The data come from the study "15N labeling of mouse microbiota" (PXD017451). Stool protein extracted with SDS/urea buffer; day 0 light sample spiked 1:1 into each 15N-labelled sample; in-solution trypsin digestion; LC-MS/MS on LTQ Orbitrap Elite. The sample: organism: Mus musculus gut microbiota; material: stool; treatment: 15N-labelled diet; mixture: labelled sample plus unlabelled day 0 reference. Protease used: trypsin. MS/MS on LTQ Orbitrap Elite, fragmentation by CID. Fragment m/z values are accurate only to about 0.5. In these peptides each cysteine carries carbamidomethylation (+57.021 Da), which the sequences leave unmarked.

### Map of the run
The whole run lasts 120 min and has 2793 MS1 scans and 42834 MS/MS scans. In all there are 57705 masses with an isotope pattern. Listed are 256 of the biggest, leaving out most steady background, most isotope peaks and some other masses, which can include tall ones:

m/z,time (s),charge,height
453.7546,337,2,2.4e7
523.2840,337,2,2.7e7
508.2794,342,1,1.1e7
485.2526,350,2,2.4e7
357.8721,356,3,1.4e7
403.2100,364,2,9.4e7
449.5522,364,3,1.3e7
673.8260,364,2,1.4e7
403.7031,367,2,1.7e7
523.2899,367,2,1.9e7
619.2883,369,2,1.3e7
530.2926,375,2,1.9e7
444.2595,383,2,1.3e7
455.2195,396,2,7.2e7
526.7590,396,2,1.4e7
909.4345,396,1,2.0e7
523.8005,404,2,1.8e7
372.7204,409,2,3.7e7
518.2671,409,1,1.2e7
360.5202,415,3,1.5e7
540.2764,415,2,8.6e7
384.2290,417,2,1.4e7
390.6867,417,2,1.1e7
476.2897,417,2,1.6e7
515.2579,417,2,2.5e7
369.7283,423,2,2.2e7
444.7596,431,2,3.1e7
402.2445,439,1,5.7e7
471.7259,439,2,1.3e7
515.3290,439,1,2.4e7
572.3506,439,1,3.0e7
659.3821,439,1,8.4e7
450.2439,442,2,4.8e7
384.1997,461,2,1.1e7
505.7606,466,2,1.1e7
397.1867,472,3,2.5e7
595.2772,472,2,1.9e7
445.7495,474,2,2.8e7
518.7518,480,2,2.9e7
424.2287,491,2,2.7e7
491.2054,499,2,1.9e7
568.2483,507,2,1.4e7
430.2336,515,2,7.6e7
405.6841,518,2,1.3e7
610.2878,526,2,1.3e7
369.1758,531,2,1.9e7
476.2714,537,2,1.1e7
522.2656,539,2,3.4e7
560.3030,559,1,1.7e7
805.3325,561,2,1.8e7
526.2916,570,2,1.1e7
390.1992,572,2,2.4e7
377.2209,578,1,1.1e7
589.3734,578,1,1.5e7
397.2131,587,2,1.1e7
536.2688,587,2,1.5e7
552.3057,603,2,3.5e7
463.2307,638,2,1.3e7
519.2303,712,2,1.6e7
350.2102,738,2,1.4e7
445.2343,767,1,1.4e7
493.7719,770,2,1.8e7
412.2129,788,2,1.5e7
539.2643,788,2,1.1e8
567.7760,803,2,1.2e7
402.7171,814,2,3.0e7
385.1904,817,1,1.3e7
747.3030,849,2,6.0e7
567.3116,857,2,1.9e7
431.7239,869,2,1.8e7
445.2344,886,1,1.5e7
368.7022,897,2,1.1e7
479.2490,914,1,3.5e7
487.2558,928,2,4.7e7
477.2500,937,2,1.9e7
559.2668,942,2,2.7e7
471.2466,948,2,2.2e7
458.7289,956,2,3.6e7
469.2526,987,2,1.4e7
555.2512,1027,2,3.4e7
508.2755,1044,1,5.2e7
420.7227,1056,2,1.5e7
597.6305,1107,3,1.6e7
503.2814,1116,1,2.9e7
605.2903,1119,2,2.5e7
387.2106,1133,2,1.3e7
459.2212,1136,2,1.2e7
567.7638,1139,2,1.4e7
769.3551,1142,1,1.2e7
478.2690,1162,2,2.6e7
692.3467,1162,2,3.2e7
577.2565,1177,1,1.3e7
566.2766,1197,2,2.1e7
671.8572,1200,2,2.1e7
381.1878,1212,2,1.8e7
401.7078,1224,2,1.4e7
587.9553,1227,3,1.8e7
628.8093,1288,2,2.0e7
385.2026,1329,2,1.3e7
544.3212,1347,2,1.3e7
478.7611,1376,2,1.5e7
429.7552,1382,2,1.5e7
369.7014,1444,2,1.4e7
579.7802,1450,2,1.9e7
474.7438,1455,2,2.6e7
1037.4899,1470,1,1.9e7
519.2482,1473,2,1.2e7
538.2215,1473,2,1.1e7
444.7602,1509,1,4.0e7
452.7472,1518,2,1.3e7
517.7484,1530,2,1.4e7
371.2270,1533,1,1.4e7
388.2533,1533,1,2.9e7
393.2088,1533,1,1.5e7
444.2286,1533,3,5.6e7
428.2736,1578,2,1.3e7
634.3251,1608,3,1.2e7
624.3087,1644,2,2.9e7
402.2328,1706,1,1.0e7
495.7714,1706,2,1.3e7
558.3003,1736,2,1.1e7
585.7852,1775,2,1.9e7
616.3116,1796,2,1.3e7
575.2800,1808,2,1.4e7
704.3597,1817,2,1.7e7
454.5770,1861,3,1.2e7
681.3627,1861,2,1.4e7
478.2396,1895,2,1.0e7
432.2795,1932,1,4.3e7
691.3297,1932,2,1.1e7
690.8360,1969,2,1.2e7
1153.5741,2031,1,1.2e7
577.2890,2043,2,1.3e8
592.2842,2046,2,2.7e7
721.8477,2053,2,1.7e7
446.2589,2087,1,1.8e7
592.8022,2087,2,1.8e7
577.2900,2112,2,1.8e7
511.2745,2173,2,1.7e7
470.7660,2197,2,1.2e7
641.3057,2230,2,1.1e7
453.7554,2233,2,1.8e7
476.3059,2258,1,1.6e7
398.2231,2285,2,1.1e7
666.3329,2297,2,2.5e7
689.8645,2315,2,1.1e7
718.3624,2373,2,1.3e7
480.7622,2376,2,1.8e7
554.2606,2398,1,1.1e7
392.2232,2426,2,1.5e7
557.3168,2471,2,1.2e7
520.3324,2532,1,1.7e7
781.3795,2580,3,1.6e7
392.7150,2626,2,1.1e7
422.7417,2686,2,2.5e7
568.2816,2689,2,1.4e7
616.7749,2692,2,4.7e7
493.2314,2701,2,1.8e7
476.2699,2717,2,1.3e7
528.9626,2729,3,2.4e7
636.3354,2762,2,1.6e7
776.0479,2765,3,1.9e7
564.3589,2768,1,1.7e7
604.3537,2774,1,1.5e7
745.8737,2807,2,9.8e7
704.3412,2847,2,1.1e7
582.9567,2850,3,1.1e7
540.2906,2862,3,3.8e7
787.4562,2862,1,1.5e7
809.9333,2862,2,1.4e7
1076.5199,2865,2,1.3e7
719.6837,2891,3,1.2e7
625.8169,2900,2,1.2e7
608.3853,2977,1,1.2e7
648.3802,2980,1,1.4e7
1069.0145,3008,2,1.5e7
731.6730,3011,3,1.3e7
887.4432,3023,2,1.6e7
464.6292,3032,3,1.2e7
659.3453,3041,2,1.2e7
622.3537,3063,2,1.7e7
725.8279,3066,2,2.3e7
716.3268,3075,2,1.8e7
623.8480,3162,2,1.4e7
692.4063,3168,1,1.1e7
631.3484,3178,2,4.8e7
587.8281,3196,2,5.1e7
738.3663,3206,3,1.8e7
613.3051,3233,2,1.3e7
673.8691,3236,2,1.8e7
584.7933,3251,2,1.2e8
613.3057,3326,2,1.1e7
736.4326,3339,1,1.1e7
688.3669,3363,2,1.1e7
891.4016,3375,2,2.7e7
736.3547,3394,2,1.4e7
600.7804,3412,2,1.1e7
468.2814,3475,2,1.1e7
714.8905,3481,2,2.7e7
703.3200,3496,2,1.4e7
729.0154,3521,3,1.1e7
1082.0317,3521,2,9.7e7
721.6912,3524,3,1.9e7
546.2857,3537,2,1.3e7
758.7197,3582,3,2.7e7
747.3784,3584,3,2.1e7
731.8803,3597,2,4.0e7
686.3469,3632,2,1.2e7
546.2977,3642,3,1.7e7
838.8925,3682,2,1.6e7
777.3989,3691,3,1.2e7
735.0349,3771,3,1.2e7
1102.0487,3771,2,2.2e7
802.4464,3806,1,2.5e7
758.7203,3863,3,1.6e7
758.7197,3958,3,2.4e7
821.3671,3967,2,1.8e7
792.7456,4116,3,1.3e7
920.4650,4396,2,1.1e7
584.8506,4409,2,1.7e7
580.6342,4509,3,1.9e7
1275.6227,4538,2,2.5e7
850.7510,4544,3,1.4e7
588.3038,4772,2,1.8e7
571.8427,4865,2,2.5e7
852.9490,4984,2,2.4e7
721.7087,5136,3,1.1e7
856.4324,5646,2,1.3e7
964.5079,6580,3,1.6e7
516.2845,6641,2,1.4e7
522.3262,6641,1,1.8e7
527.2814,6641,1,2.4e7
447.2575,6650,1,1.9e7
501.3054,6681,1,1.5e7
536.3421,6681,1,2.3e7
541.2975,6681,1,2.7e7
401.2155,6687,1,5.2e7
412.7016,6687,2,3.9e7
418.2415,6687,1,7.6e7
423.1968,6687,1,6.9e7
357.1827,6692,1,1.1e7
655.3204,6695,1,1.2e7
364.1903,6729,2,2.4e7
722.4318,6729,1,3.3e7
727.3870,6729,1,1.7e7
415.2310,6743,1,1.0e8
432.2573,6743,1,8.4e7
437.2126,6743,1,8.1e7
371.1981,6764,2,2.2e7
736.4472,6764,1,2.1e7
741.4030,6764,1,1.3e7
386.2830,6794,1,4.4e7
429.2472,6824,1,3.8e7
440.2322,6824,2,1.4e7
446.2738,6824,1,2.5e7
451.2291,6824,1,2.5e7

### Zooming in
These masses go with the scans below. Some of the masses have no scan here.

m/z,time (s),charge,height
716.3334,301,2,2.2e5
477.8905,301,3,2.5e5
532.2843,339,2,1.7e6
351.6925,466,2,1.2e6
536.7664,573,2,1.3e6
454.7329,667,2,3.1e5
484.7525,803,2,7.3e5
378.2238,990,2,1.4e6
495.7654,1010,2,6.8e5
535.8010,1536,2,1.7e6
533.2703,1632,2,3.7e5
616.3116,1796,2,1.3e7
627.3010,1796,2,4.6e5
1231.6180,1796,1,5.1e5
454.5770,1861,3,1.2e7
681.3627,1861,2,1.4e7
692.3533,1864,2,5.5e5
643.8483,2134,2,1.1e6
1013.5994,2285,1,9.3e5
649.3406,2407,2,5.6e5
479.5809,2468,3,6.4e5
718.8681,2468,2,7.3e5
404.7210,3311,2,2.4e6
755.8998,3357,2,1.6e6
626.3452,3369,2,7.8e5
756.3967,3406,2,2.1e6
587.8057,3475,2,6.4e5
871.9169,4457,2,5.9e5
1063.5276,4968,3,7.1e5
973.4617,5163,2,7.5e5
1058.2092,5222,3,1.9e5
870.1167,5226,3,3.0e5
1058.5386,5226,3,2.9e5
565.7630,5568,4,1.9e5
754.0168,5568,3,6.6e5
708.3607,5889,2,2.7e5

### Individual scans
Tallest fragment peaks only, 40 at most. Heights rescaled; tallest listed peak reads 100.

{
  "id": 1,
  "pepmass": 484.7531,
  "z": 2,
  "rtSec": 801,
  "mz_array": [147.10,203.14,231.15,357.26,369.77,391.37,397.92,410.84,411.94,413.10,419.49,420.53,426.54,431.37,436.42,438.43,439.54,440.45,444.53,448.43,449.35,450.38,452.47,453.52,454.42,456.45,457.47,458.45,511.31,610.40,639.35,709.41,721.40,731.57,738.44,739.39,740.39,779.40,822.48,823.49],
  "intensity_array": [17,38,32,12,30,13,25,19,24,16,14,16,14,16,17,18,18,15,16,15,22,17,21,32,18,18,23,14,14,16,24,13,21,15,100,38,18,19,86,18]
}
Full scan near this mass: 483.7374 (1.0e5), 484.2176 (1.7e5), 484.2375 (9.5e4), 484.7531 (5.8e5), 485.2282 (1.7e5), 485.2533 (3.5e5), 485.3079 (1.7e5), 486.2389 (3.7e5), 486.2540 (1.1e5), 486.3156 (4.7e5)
Putative IDs:
1) MVVQHNLQ (0.99)
Fragment matches: 738.44 is y6, 822.48 is b7, 739.39 is y6 isotope, 203.14 is a2, 231.15 is b2, 369.77 is y6^2+, 411.94 is b7^2+, 639.35 is y5, 721.40 is y6-NH3, 823.49 is b7 isotope, 147.10 is y1, 511.31 is y4, 419.49 is y7^2+, 709.41 is b6

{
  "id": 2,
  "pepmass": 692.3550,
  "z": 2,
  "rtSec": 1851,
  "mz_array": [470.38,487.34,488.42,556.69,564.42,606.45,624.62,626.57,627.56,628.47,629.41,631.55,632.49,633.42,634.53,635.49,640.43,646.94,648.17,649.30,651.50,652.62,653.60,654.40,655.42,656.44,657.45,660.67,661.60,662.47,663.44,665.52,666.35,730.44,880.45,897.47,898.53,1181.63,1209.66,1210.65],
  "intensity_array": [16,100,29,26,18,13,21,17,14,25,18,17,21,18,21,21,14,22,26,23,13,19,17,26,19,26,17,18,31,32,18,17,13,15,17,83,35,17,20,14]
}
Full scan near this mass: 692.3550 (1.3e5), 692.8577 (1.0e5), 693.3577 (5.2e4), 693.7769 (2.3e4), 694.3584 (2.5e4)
Putative IDs: unidentified

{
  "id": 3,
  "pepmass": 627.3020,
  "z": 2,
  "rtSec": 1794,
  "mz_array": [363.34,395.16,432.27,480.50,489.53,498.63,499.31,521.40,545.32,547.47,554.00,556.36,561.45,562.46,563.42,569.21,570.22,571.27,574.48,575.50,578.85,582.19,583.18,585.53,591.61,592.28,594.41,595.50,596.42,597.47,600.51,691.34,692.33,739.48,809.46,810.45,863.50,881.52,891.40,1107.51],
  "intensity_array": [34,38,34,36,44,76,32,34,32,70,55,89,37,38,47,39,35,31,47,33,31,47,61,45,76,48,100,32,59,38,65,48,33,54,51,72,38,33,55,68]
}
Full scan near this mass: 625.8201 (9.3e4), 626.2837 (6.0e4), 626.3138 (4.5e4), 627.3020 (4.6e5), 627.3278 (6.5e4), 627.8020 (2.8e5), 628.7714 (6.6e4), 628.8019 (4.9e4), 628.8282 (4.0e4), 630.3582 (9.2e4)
Putative IDs: not identified

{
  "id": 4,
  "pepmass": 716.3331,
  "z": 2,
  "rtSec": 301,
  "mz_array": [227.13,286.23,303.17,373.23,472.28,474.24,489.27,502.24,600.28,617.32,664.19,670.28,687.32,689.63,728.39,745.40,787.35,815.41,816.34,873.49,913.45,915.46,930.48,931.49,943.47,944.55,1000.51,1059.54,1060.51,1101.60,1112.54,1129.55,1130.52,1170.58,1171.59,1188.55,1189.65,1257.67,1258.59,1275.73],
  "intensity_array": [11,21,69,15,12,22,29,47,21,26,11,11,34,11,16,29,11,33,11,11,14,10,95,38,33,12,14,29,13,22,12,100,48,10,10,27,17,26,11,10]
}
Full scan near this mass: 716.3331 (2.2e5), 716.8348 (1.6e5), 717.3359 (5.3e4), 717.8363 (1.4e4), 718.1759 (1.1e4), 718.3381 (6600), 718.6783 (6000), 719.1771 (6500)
Putative IDs:
1) SREEGQQQGEQR (0.99)
Fragment matches: 1129.55 is b10, 930.48 is y8, 303.17 is y2, 1130.52 is b10 isotope, 502.24 is b4, 931.49 is y8 isotope, 687.32 is b6, 943.47 is b8, 815.41 is b7, 489.27 is y4, 1059.54 is y9, 745.40 is y6, 1188.55 is y10, 1257.67 is b11, 617.32 is y5, 474.24 is a4, 286.23 is y2-NH3, 600.28 is y5-NH3, 1189.65 is y10 isotope, 728.39 is y6-NH3, 373.23 is b3, 913.45 is y8-NH3, 1000.51 is b9, 1060.51 is y9 isotope, 944.55 is b8 isotope, 472.28 is y4-NH3 or b8^2+, 1112.54 is b10-NH3, 873.49 is y7, 1258.59 is b11 isotope, 670.28 is b6-NH3, 227.13 is b2-NH3, 816.34 is b7 isotope, 1170.58 is y10-H2O, 915.46 is a8

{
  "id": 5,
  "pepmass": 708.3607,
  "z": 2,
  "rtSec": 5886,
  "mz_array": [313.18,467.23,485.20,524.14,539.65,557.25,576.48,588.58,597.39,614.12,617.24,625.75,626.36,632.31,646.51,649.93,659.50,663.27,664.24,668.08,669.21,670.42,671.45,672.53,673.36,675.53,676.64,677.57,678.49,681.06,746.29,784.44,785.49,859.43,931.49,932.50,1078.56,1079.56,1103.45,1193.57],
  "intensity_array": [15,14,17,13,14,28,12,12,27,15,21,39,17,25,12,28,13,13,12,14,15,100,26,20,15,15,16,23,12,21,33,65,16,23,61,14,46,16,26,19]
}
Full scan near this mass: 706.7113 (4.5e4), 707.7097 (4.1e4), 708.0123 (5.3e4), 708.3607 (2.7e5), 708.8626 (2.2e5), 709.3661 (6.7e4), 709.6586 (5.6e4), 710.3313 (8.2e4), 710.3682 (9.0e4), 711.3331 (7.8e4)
Putative IDs:
1) GRVPFINFFDGF (0.99)
Fragment matches: 670.42 is b6, 784.44 is b7, 931.49 is b8, 1078.56 is b9, 625.75 is b11^2+, 746.29 is y6, 557.25 is b5, 597.39 is b10^2+, 671.45 is b6 isotope, 1103.45 is y9, 632.31 is y5, 859.43 is y7, 1193.57 is b10, 485.20 is y4, 1079.56 is b9 isotope, 785.49 is b7 isotope, 313.18 is b3, 932.50 is b8 isotope, 467.23 is y4-H2O

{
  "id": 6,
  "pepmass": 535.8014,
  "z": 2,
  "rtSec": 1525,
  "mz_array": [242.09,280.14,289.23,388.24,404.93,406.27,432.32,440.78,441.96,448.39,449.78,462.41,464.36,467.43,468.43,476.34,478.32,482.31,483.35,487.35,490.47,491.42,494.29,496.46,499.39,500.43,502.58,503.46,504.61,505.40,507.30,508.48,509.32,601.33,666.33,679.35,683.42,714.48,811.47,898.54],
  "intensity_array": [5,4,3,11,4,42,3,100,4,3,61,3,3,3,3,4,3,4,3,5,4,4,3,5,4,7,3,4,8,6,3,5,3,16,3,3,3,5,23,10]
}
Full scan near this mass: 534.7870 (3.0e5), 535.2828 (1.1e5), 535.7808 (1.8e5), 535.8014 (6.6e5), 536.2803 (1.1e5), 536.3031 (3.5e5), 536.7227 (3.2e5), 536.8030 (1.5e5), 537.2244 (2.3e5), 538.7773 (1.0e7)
Putative IDs:
1) ATSPINVVNR (0.99)
Fragment matches: 440.78 is y8-H2O^2+, 449.78 is y8^2+, 406.27 is y7^2+, 811.47 is y7, 601.33 is y5, 388.24 is y3, 898.54 is y8, 500.43 is y9^2+, 242.09 is b3-H2O, 487.35 is y4, 714.48 is y6, 289.23 is y2, 666.33 is b7-NH3, 683.42 is b7

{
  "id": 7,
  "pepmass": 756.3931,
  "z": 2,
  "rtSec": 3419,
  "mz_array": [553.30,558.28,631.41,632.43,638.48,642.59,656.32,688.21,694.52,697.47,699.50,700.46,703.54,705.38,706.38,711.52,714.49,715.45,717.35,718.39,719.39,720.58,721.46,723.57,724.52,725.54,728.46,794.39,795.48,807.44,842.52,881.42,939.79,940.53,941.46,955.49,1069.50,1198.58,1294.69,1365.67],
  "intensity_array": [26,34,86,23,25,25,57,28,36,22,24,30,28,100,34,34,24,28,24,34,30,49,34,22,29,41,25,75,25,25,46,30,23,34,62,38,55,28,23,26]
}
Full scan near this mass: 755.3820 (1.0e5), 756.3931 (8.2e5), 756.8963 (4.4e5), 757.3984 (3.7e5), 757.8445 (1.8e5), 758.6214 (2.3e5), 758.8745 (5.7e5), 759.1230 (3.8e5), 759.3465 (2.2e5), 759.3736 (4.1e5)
Putative IDs:
1) SIIEGAFYGNN(deam)VVK (0.55)
2) SIIEGAFYGN(deam)NVVK (0.40)
Too few site-determining ions to place the modification firmly.
Fragment matches, assuming the first: 631.41 is y6, 794.39 is y7, 941.46 is y8, 656.32 is y12^2+, 1069.50 is y10, 718.39 is b7, 881.42 is b8, 1198.58 is y11, 553.30 is b6-H2O, 1365.67 is b13, 795.48 is y7 isotope, 632.43 is y6 isotope, 1294.69 is y12-NH3

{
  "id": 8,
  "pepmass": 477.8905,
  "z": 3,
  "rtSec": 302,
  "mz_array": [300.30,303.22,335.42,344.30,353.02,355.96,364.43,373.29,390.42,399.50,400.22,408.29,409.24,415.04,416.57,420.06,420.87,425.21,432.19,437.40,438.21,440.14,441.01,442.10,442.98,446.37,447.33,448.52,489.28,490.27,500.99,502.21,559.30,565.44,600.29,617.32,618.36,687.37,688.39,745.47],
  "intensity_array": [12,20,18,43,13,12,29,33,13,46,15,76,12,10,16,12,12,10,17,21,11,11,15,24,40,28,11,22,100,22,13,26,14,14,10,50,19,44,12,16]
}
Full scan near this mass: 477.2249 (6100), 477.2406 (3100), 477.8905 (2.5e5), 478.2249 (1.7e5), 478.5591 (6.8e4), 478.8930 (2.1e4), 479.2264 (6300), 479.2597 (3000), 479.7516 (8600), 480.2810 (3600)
Same neutral mass as scan 4, in a different charge state and at about the same time. Shared peaks include that scan's b4, b6, y2, y4, y5 and y6.
Putative IDs:
1) SREEGQQQGEQR (0.99)
Fragment matches: 489.28 is y4, 408.29 is b7^2+, 617.32 is y5, 687.37 is b6, 344.30 is b6^2+, 373.29 is y6^2+ or b3, 502.21 is b4, 490.27 is y4 isotope, 437.40 is y7^2+, 303.22 is y2, 618.36 is y5 isotope, 432.19 is y3, 745.47 is y6, 559.30 is b5, 565.44 is b10^2+, 500.99 is b9^2+, 688.39 is b6 isotope, 600.29 is y5-NH3

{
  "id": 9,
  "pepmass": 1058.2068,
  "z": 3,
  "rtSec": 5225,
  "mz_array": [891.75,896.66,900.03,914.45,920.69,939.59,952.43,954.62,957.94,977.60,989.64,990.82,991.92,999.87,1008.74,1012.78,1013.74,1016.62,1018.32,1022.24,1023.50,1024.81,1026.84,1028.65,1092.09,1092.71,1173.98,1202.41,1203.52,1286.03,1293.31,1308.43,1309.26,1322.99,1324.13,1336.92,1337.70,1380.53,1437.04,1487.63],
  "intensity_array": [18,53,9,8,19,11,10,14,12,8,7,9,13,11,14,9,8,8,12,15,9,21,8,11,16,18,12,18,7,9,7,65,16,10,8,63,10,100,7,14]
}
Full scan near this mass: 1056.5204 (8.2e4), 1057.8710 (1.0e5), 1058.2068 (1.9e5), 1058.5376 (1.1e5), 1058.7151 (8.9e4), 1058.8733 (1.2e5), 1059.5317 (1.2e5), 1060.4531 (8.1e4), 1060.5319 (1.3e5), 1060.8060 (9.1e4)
Putative IDs:
1) VVTISGPDGYIYDPAGISGEKIDYMLELR via the M+1 peak (0.90)
Fragment matches: 1380.53 is b13 or y25^2+, 1308.43 is y23^2+, 1336.92 is y24^2+, 896.66 is y16^2+, 920.69 is y25^3+, 1202.41 is y21^2+, 1092.09 is y19^2+, 1487.63 is y27^2+, 991.92 is y27^3+, 939.59 is y7, 914.45 is y25-H2O^3+, 989.64 is b10, 1437.04 is y26^2+

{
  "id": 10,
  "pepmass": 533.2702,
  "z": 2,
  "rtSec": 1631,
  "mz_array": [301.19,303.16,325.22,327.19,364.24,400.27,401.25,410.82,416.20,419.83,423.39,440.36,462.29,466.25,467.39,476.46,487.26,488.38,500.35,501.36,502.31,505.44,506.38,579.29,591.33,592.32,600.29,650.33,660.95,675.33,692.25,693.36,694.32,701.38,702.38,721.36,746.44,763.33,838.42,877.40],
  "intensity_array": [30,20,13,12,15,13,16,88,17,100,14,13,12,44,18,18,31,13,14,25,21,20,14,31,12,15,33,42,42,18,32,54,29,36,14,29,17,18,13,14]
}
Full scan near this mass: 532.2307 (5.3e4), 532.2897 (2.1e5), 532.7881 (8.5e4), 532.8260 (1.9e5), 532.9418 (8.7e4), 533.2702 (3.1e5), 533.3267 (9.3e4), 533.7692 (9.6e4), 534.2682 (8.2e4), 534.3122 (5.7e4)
Putative IDs:
1) DAASAAIYGAR (0.85)
2) something unlisted (0.15)
Fragment matches: 466.25 is y4, 650.33 is y6, 600.29 is b7, 487.26 is b6, 579.29 is y5, 721.36 is y7, 303.16 is y3, 763.33 is b8, 467.39 is y4 isotope, 416.20 is b5, 488.38 is b6 isotope, 440.36 is y9^2+, 327.19 is b4-H2O

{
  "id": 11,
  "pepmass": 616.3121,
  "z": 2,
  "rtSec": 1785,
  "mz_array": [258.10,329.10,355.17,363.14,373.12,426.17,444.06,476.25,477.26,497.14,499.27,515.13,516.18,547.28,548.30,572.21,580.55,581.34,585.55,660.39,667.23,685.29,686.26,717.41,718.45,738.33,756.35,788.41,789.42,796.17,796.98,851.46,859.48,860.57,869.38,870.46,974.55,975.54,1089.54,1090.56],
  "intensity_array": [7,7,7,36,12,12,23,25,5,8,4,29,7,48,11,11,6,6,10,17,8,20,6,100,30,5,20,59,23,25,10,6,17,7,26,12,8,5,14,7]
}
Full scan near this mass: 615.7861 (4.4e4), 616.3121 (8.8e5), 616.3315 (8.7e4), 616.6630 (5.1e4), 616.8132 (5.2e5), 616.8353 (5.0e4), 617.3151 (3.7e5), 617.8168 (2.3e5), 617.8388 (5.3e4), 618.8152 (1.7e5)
Putative IDs:
1) AADDAAGLAISEK (0.99)
Fragment matches: 717.41 is y7, 788.41 is y8, 547.28 is y5, 363.14 is y3, 718.45 is y7 isotope, 515.13 is b6, 869.38 is b10, 476.25 is y4, 789.42 is y8 isotope, 444.06 is b5, 685.29 is b8, 756.35 is b9, 660.39 is y6, 859.48 is y9, 1089.54 is y11, 426.17 is b5-H2O, 373.12 is b4, 870.46 is b10 isotope, 548.30 is y5 isotope, 572.21 is b7, 974.55 is y10, 497.14 is b6-H2O, 667.23 is b8-H2O, 355.17 is b4-H2O, 516.18 is b6 isotope, 1090.56 is y11 isotope, 860.57 is y9 isotope, 686.26 is b8 isotope, 851.46 is b10-H2O, 738.33 is b9-H2O, 975.54 is y10 isotope, 477.26 is y4 isotope

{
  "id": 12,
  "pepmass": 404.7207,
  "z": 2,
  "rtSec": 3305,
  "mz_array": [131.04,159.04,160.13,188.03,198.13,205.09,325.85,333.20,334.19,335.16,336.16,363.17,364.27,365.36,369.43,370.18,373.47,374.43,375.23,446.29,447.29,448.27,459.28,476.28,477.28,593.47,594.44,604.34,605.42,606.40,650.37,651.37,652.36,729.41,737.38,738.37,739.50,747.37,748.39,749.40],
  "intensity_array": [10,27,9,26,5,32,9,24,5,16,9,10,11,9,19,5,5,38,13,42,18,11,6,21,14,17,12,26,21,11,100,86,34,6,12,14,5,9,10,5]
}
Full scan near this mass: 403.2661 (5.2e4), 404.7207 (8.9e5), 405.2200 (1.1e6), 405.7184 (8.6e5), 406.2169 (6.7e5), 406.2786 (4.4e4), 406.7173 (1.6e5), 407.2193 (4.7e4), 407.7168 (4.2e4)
Putative IDs:
1) ASGFLKW (0.99)
Fragment matches: 650.37 is y5, 446.29 is y3, 205.09 is y1, 188.03 is a3 or y1-NH3, 604.34 is b6, 333.20 is y2, 476.28 is b5, 369.43 is y6^2+, 593.47 is y4, 335.16 is a4, 737.38 is y6, 131.04 is a2, 363.17 is b4, 325.85 is y5^2+, 459.28 is b5-NH3, 198.13 is b3-H2O

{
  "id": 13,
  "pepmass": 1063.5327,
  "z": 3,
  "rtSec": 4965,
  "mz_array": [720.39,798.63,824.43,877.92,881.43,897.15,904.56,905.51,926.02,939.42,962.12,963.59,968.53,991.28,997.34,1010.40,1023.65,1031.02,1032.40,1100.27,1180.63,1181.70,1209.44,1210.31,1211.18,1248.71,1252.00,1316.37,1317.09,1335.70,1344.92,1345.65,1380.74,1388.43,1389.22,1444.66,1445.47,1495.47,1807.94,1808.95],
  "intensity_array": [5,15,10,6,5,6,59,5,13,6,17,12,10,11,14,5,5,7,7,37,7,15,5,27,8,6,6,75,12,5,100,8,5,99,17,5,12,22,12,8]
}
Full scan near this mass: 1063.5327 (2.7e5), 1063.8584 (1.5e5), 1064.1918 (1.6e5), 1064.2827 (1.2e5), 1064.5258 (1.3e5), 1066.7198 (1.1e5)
Putative IDs:
1) VVTISGPDGYIYDP(ox)AGISGEKIDYMLELR via the M+1 peak (0.65)
2) VVTISGPDGYIYDPAGISGEKIDYM(ox)LELR via the M+1 peak (0.20)
Too few site-determining ions to place the modification firmly.
Fragment matches, assuming the first: 1344.92 is y24^2+, 1388.43 is y25^2+, 1316.37 is y23^2+, 904.56 is y16^2+, 1100.27 is y19^2+, 1210.31 is y21^2+, 1495.47 is y27^2+, 962.12 is y17^2+, 1181.70 is y20^2+, 997.34 is y27^3+, 926.02 is y25^3+, 1807.94 is y16, 963.59 is y26^3+, 991.28 is y27-H2O^3+, 824.43 is y6, 1808.95 is y16 isotope, 1180.63 is y9, 877.92 is y23^3+, 939.42 is y7, 1444.66 is y26^2+, 1380.74 is b13, 1335.70 is y24-H2O^2+

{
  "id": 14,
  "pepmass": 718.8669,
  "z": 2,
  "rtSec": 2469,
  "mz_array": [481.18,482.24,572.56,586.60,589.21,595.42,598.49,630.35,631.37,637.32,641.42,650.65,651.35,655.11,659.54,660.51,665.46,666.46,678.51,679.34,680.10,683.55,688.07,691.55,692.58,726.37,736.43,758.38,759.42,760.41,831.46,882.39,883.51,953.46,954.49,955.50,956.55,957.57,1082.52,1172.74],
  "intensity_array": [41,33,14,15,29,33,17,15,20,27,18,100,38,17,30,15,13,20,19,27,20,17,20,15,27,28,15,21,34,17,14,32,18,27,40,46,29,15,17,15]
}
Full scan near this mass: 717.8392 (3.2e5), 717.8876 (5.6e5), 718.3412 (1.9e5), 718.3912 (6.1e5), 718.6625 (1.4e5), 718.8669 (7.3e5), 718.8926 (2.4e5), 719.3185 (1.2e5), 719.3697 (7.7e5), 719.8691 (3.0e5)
Putative IDs:
1) QLLEAGVHFGHQT (0.99)
Fragment matches: 882.39 is y8, 659.54 is b12^2+, 589.21 is y5, 726.37 is y6, 953.46 is y9, 883.51 is y8 isotope, 598.49 is y11^2+, 655.11 is y12^2+, 1082.52 is y10, 831.46 is b8-NH3

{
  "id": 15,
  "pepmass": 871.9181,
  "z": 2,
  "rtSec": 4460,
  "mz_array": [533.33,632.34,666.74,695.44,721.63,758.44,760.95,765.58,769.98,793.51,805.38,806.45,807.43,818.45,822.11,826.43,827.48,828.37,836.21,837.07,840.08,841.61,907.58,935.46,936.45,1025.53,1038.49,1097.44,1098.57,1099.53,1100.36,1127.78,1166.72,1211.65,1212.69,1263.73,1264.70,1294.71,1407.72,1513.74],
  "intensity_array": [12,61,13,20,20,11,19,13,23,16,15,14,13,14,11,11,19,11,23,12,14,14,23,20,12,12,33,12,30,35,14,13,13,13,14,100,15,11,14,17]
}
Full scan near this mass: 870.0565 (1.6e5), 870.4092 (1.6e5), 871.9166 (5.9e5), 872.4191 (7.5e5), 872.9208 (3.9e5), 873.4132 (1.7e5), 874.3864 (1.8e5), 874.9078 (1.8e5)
Putative IDs:
1) GFMGSPQMNFLDATVK (0.99)
Fragment matches: 1263.73 is y11, 632.34 is y11^2+, 1038.49 is y9, 907.58 is y8, 769.98 is y14^2+, 793.51 is y7, 1264.70 is y11 isotope, 818.45 is b8-H2O, 1407.72 is y13, 1166.72 is y10, 1097.44 is b10, 533.33 is y5

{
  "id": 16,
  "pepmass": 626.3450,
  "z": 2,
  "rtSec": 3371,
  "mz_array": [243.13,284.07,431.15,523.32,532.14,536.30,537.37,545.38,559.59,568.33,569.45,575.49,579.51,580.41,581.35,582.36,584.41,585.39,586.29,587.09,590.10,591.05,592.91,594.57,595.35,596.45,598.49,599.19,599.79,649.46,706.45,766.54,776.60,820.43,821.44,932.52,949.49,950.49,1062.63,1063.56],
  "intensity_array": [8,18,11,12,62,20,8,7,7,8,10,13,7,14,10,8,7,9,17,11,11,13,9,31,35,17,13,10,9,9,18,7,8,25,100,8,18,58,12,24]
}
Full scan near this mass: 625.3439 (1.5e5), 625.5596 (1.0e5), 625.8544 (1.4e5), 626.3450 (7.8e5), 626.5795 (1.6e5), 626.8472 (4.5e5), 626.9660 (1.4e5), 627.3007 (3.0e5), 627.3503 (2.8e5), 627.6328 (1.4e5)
Putative IDs:
1) TSLEN(deam)GLYIIK (0.98)
Fragment matches: 821.44 is y7, 532.14 is y9^2+, 950.49 is y8, 1063.56 is y9, 536.30 is y4, 284.07 is b3-H2O, 706.45 is y6, 586.29 is b6-NH3, 523.32 is y9-H2O^2+, 431.15 is b4, 649.46 is y5, 537.37 is y4 isotope, 932.52 is y8-H2O, 243.13 is y2-NH3

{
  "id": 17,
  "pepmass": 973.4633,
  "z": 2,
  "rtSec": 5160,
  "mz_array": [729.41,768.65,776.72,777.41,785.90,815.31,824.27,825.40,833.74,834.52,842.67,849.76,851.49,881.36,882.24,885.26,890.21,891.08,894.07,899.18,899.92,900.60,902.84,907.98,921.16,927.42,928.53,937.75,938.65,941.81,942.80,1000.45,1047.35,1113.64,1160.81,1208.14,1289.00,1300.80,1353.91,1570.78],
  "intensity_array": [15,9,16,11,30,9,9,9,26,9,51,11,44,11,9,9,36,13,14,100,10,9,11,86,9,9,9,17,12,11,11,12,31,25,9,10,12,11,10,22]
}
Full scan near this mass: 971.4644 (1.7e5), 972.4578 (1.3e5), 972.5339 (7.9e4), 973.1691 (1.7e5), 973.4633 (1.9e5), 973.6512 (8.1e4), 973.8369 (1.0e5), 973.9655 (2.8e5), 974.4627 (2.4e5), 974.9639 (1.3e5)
Putative IDs:
1) HPNYNSWTLDNDIMLI (0.90)
Fragment matches: 899.18 is b7, 907.98 is b15^2+, 851.49 is b14^2+, 1047.35 is y9, 785.90 is b13^2+, 1113.64 is b9, 1570.78 is b13, 729.41 is b12^2+, 1000.45 is b8, 881.36 is b7-H2O

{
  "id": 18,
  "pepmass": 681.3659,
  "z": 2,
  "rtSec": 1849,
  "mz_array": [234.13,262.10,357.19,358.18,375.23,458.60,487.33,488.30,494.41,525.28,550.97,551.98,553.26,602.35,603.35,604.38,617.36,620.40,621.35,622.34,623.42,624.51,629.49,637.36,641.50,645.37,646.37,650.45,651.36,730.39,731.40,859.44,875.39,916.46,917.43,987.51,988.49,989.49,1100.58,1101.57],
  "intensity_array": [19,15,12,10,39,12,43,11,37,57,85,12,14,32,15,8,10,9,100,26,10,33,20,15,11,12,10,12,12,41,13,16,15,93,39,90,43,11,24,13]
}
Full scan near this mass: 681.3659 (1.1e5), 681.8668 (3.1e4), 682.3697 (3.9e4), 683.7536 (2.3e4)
Putative IDs:
1) NFLAGEKDNVVR (0.99)
Fragment matches: 916.46 is y8, 987.51 is y9, 550.97 is y10^2+, 487.33 is y4, 988.49 is y9 isotope, 730.39 is y6, 375.23 is b3, 917.43 is y8 isotope, 494.41 is y9^2+, 624.51 is y11^2+, 602.35 is y5, 1100.58 is y10, 234.13 is a2, 859.44 is y7, 875.39 is b8, 603.35 is y5 isotope, 262.10 is b2, 731.40 is y6 isotope, 1101.57 is y10 isotope, 357.19 is b3-H2O, 488.30 is y4 isotope, 989.49 is b9

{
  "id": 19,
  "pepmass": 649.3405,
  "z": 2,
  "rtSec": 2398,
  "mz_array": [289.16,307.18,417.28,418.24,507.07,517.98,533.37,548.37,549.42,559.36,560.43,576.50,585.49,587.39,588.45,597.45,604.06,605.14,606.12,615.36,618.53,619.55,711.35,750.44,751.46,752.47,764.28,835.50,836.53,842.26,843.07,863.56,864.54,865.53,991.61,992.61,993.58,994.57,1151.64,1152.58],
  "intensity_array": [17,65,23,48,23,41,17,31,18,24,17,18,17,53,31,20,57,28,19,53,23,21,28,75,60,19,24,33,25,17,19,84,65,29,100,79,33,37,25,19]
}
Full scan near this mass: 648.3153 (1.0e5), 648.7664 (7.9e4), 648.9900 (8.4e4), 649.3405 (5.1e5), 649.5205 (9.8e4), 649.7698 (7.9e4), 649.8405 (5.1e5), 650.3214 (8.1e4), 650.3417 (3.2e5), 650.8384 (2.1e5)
Putative IDs:
1) RFPSVYLQCK (0.99)
Fragment matches: 991.61 is b8, 863.56 is b7, 992.61 is b8 isotope, 750.44 is b6, 307.18 is y2, 587.39 is b5, 418.24 is y3-NH3, 994.57 is y8, 548.37 is y4, 711.35 is y5, 1151.64 is b9, 559.36 is a5, 417.28 is y3-H2O, 1152.58 is b9 isotope, 576.50 is b9^2+, 289.16 is y2-H2O

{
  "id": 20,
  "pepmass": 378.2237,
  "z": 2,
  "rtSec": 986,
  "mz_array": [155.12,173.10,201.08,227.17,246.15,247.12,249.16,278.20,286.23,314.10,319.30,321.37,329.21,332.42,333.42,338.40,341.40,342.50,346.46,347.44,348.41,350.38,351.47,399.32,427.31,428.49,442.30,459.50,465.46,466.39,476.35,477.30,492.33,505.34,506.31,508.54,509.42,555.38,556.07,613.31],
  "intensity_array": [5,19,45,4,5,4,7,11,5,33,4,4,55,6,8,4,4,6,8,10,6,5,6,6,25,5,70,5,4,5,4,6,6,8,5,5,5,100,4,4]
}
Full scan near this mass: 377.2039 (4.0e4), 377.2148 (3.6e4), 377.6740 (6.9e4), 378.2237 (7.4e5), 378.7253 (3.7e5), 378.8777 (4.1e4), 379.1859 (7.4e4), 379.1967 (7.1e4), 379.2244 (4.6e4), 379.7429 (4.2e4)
Putative IDs:
1) AEILPGR (0.98)
Fragment matches: 555.38 is y5, 442.30 is y4, 329.21 is y3, 201.08 is b2, 314.10 is b3, 427.31 is b4, 173.10 is a2, 278.20 is y5^2+, 399.32 is a4, 286.23 is a3, 428.49 is b4 isotope

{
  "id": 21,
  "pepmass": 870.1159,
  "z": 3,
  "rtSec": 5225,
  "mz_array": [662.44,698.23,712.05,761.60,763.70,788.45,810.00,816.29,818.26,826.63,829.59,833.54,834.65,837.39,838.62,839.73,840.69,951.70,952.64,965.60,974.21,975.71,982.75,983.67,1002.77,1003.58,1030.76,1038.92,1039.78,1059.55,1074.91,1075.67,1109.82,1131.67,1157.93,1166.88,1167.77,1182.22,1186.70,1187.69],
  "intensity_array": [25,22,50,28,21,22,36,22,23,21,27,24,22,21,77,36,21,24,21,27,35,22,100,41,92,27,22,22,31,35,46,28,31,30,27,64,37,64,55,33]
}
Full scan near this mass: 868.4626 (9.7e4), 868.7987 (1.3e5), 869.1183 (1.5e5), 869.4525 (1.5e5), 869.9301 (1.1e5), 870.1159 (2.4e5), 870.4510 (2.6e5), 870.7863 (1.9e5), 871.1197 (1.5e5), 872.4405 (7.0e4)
Putative IDs:
1) YLNTLTNLGPSPEPNLTVLWSTR with a sodium ion in place of a proton (+21.982 Da) (unlocalised) (0.90)
Fragment matches: 1002.77 is y18^2+, 838.62 is y15^2+, 1166.88 is y21^2+, 1186.70 is y10, 712.05 is b13^2+, 810.00 is y14^2+, 974.21 is b18^2+, 1059.55 is y19^2+, 1187.69 is y10 isotope, 1109.82 is y20^2+, 761.60 is y6 or y13^2+, 829.59 is y15-H2O^2+, 662.44 is y5, 1030.76 is b19^2+, 975.71 is y8

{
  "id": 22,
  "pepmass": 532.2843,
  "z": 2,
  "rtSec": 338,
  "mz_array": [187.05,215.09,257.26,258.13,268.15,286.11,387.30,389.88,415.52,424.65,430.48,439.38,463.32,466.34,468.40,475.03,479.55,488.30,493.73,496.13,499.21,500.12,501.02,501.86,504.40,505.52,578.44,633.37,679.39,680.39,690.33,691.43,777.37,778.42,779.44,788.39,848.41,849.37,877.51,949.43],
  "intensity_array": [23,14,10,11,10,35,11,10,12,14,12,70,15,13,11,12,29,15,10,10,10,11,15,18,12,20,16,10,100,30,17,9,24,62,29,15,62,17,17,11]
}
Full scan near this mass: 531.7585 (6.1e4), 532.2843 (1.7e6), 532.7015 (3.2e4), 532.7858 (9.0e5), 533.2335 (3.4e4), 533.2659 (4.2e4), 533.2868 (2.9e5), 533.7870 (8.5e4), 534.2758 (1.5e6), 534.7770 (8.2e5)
Putative IDs:
1) GEVVTDSTKK (0.99)
Fragment matches: 679.39 is y6, 439.38 is y8^2+, 778.42 is y7, 286.11 is b3, 680.39 is y6 isotope, 779.44 is y7 isotope, 187.05 is b2, 877.51 is y8, 578.44 is y5, 463.32 is y4, 258.13 is a3, 257.26 is y2-H2O, 389.88 is y7^2+, 268.15 is b3-H2O

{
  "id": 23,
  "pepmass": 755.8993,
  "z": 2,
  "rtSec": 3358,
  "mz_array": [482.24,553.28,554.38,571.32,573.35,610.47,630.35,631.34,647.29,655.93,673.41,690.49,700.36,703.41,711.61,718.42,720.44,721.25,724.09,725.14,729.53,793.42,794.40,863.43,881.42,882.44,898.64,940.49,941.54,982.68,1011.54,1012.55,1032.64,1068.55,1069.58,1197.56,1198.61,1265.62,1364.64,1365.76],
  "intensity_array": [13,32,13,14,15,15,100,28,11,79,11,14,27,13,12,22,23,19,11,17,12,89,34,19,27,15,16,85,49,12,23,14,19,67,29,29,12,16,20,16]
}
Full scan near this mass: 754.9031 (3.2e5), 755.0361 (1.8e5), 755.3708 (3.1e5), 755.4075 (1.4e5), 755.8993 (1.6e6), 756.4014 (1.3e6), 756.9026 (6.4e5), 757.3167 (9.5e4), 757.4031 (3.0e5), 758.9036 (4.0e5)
Putative IDs:
1) SIIEGAFYGNNVVK (0.99)
Fragment matches: 630.35 is y6, 793.42 is y7, 940.49 is y8, 655.93 is y12^2+, 1068.55 is y10, 941.54 is y8 isotope, 794.40 is y7 isotope, 553.28 is b6-H2O, 1197.56 is y11, 1069.58 is y10 isotope, 631.34 is y6 isotope, 700.36 is b7-H2O, 881.42 is b8, 1011.54 is y9, 718.42 is b7, 1364.64 is b13, 863.43 is b8-H2O, 1365.76 is b13 isotope, 1265.62 is b12, 882.44 is b8 isotope, 573.35 is y5, 1012.55 is y9 isotope, 571.32 is b6, 554.38 is b6-H2O isotope, 482.24 is b5-H2O, 1198.61 is y11 isotope

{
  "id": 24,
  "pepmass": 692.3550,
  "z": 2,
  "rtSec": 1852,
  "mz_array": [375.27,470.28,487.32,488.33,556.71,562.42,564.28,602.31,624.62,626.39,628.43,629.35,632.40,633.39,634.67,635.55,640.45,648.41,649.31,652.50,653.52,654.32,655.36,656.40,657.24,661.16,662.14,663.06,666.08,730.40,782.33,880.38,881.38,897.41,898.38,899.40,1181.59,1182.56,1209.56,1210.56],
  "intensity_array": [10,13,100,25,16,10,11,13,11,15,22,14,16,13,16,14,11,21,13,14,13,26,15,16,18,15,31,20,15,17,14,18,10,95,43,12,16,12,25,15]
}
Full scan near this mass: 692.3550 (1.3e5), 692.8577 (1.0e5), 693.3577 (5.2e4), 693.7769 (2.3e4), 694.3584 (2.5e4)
Relative to scan 18, the neutral mass is about 21.98 Da heavier. The peaks in common include scan 18's b3, y4, y5 and y6. Moved by the same mass: scan 18's b8 to 897.41.
Putative IDs:
1) NFLAGEKDNVVR and a sodium ion in place of a proton (+21.982 Da), position not fixed by the fragments (0.90)
Fragment matches: 487.32 is y4, 897.41 is b8, 898.38 is b8 isotope, 654.32 is b6, 488.33 is y4 isotope, 1209.56 is b11, 880.38 is b8-NH3, 730.40 is y6, 1181.59 is a11, 1210.56 is b11 isotope, 782.33 is b7, 602.31 is y5, 375.27 is b3

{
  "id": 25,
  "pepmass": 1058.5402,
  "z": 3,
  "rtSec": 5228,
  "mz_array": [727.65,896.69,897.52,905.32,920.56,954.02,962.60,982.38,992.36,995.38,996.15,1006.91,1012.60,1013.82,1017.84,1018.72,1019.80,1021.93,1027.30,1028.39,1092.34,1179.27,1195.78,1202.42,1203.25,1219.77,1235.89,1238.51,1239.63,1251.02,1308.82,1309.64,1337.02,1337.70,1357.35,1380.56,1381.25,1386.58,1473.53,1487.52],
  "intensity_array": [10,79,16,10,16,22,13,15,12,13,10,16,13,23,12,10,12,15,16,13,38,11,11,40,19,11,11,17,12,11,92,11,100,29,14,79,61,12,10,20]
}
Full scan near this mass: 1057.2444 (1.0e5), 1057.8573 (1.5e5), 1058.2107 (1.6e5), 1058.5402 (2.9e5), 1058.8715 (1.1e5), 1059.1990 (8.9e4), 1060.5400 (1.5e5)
Putative IDs:
1) VVTISGPDGYIYDPAGISGEKIDYMLELR via the M+2 peak (0.90)
Fragment matches: 1337.02 is y24^2+, 1380.56 is b13 or y25^2+, 896.69 is y16^2+, 1202.42 is y21^2+, 1092.34 is y19^2+, 954.02 is y17^2+, 1487.52 is y27^2+, 920.56 is y25^3+, 727.65 is y12^2+

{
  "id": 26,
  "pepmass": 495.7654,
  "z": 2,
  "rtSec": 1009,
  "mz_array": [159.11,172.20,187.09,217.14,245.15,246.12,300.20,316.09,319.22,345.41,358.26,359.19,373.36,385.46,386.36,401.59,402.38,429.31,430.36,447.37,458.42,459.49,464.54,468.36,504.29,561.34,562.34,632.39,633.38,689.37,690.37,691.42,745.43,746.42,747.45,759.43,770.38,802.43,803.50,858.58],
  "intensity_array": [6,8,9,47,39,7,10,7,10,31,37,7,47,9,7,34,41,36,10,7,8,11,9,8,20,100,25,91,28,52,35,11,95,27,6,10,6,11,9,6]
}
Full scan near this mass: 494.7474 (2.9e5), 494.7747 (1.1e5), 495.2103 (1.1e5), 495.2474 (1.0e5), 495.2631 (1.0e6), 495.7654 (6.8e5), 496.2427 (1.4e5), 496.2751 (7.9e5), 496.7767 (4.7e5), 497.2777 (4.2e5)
Putative IDs:
1) MGQIMALAR (0.95)
Fragment matches: 561.34 is y5, 745.43 is b7, 632.39 is b6, 633.38 is b6 isotope, 746.42 is b7 isotope, 562.34 is y5 isotope, 802.43 is y7, 300.20 is b3-NH3, 172.20 is b2-NH3

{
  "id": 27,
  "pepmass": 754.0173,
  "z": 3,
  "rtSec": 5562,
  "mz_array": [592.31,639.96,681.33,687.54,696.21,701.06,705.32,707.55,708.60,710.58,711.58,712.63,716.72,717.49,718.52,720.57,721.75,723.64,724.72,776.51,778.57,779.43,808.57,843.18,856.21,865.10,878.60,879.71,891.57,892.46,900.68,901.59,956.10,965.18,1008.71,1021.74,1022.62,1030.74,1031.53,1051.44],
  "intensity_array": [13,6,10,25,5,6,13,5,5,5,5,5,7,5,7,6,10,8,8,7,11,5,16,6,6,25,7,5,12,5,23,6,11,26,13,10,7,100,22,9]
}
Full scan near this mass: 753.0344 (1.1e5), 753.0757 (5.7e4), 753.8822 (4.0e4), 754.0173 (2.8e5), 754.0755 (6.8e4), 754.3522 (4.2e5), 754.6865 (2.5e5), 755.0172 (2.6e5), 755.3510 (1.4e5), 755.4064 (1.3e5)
Putative IDs:
1) TVMEALNTDLVCDAINTAMR with a sodium ion in place of a proton (+21.982 Da); the site is not settled (0.90)
Fragment matches: 1030.74 is y18^2+, 965.18 is y17^2+, 865.10 is y15^2+, 900.68 is y16^2+, 808.57 is y14^2+, 705.32 is y6, 592.31 is y5, 891.57 is y8 or y16-H2O^2+, 956.10 is y17-H2O^2+, 778.57 is b14^2+, 1051.44 is y9, 776.51 is y7, 701.06 is y12^2+

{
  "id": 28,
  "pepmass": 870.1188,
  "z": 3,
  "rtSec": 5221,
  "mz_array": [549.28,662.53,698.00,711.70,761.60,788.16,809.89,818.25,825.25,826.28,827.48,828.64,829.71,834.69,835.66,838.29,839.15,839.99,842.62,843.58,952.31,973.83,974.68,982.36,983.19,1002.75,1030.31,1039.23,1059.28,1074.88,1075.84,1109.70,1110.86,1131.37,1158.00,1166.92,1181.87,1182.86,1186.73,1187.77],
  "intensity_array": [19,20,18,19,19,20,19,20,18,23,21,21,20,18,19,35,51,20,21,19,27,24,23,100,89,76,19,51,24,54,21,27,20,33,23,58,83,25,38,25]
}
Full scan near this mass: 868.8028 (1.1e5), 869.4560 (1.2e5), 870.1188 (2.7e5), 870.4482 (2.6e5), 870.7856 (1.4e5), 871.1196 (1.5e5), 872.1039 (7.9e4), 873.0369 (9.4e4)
The same precursor as scan 21 and at about the same time. Shared peaks include that scan's y5, y10, y14^2+, y15^2+, y18^2+, y19^2+ and y20^2+.
Putative IDs:
1) YLNTLTNLGPSPEPNLTVLWSTR with a sodium ion in place of a proton (+21.982 Da) (unlocalised) (0.90)
Fragment matches: 1002.75 is y18^2+, 1166.92 is y21^2+ or b21^2+, 1186.73 is y10, 838.29 is y15^2+, 952.31 is y17^2+, 1109.70 is y20^2+, 1187.77 is y10 isotope, 1059.28 is y19^2+, 662.53 is y5, 761.60 is y13^2+ or y6, 809.89 is y14^2+, 549.28 is y4

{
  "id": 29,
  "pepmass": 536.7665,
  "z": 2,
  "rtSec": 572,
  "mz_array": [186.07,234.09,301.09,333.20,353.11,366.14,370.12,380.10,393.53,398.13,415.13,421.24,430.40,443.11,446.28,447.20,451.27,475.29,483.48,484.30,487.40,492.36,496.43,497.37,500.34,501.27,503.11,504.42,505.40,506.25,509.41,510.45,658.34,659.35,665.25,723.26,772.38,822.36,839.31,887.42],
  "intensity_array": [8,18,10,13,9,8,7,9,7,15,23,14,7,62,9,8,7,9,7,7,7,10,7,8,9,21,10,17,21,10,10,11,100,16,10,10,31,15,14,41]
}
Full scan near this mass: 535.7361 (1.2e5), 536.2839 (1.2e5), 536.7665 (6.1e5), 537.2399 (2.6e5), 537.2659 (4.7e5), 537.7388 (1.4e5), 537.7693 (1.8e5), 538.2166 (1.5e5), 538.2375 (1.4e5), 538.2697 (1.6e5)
Putative IDs:
1) ANDNPDLVSK (0.99)
Fragment matches: 658.34 is y6, 887.42 is y8, 772.38 is y7, 415.13 is b4, 501.27 is y9^2+, 234.09 is y2, 659.35 is y6 isotope, 822.36 is b8-NH3, 398.13 is b4-NH3, 839.31 is b8, 333.20 is y3, 301.09 is b3, 723.26 is b7-NH3, 492.36 is y9-H2O^2+, 446.28 is y4, 186.07 is b2, 484.30 is a5

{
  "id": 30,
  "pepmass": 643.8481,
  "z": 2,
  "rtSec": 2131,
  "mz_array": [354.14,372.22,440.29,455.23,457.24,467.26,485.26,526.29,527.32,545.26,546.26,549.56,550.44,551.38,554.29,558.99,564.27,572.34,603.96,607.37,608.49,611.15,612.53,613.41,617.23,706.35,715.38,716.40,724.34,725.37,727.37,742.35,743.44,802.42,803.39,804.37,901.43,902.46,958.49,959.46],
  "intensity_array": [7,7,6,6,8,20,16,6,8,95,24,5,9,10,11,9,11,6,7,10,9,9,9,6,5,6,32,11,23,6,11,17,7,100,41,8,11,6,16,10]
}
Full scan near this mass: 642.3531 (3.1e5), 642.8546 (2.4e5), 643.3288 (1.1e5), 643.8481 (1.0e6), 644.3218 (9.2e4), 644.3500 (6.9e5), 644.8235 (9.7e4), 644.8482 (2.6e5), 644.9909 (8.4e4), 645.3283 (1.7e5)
Putative IDs:
1) IGSAGVSAVPMAAR (0.90)
Fragment matches: 802.42 is y8, 545.26 is y5, 803.39 is y8 isotope, 715.38 is y7, 546.26 is y5 isotope, 724.34 is b9-H2O, 467.26 is b6-H2O, 742.35 is b9, 485.26 is b6, 958.49 is y10, 901.43 is y9, 554.29 is b7-H2O, 716.40 is y7 isotope, 959.46 is y10 isotope, 558.99 is y12^2+, 457.24 is a6, 527.32 is y5-H2O, 743.44 is b9 isotope, 902.46 is y9 isotope, 572.34 is b7

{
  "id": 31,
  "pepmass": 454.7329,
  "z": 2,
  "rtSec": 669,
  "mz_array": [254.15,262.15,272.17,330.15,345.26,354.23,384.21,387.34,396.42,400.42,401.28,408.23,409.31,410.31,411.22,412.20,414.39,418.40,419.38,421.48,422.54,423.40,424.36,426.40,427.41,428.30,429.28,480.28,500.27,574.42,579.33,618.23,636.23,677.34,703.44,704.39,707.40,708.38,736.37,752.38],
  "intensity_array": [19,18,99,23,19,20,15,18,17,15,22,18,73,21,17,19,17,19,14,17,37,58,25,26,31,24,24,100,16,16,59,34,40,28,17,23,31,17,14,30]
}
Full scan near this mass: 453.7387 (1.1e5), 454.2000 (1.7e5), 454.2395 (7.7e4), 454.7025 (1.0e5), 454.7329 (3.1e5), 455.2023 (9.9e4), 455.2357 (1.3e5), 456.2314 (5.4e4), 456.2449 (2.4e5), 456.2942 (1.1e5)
Putative IDs:
1) SNQVAFSR (0.99)
Fragment matches: 480.28 is y4, 409.31 is y3, 579.33 is y5, 707.40 is y6, 330.15 is b3, 410.31 is y3 isotope, 354.23 is y6^2+, 412.20 is b4-NH3, 262.15 is y2, 708.38 is y6 isotope, 500.27 is b5

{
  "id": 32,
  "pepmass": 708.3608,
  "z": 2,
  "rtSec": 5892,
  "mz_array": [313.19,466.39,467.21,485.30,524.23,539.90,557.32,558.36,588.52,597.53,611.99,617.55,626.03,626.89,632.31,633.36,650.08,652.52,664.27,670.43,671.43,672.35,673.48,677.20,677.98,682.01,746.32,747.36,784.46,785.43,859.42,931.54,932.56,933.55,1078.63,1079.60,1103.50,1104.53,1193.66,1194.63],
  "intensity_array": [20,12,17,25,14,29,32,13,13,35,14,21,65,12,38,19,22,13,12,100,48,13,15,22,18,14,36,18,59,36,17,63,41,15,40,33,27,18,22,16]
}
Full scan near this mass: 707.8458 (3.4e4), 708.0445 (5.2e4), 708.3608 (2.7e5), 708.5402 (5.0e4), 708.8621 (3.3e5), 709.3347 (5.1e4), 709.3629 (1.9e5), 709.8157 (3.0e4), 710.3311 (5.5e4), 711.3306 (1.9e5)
Same precursor as scan 5 and at about the same time. Recurring here: scan 5's b10, b10^2+, b11^2+, y4, y5, y6, y7 and y9.
Putative IDs:
1) GRVPFINFFDGF (0.99)
Fragment matches: 670.43 is b6, 626.03 is b11^2+, 931.54 is b8, 784.46 is b7, 671.43 is b6 isotope, 932.56 is b8 isotope, 1078.63 is b9, 632.31 is y5, 785.43 is b7 isotope, 746.32 is y6, 597.53 is b10^2+, 1079.60 is b9 isotope, 557.32 is b5, 539.90 is b9^2+, 1103.50 is y9, 485.30 is y4, 1193.66 is b10, 313.19 is b3, 633.36 is y5 isotope, 1104.53 is y9 isotope, 747.36 is y6 isotope, 467.21 is y4-H2O, 859.42 is y7, 1194.63 is b10 isotope, 558.36 is b5 isotope, 466.39 is b8^2+

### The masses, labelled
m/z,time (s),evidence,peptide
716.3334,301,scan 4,SREEGQQQGEQR
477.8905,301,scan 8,SREEGQQQGEQR
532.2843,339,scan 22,GEVVTDSTKK
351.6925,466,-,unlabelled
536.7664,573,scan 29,ANDNPDLVSK
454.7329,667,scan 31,SNQVAFSR
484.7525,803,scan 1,MVVQHNLQ
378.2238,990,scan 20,AEILPGR
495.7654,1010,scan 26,MGQIMALAR
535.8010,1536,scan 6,ATSPINVVNR
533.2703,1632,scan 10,DAASAAIYGAR
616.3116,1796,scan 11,AADDAAGLAISEK
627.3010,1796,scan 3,unlabelled
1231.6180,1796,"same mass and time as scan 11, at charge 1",AADDAAGLAISEK
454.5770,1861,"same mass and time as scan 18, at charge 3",NFLAGEKDNVVR
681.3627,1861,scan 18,NFLAGEKDNVVR
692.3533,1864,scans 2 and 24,"NFLAGEKDNVVR plus a sodium ion in place of a proton (+21.982 Da), site not determined"
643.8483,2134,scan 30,IGSAGVSAVPMAAR
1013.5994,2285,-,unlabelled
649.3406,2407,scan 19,RFPSVYLQCK
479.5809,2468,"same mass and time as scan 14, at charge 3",QLLEAGVHFGHQT
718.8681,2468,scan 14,QLLEAGVHFGHQT
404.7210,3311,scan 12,ASGFLKW
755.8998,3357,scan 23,SIIEGAFYGNNVVK
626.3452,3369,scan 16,TSLEN(deam)GLYIIK
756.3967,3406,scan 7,SIIEGAFYGNN(deam)VVK (site uncertain)
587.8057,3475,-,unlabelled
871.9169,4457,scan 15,GFMGSPQMNFLDATVK
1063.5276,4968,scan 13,VVTISGPDGYIYDP(ox)AGISGEKIDYMLELR via the M+1 peak (site uncertain)
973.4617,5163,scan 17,HPNYNSWTLDNDIMLI
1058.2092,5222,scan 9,VVTISGPDGYIYDPAGISGEKIDYMLELR via the M+1 peak
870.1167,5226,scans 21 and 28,"YLNTLTNLGPSPEPNLTVLWSTR and a sodium ion in place of a proton (+21.982 Da), position not fixed by the fragments"
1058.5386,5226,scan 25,VVTISGPDGYIYDPAGISGEKIDYMLELR via the M+2 peak
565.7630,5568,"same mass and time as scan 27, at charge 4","TVMEALNTDLVCDAINTAMR plus a sodium ion in place of a proton (+21.982 Da), site not determined"
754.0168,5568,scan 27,TVMEALNTDLVCDAINTAMR with a sodium ion in place of a proton (+21.982 Da) (unlocalised)
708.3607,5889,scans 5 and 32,GRVPFINFFDGF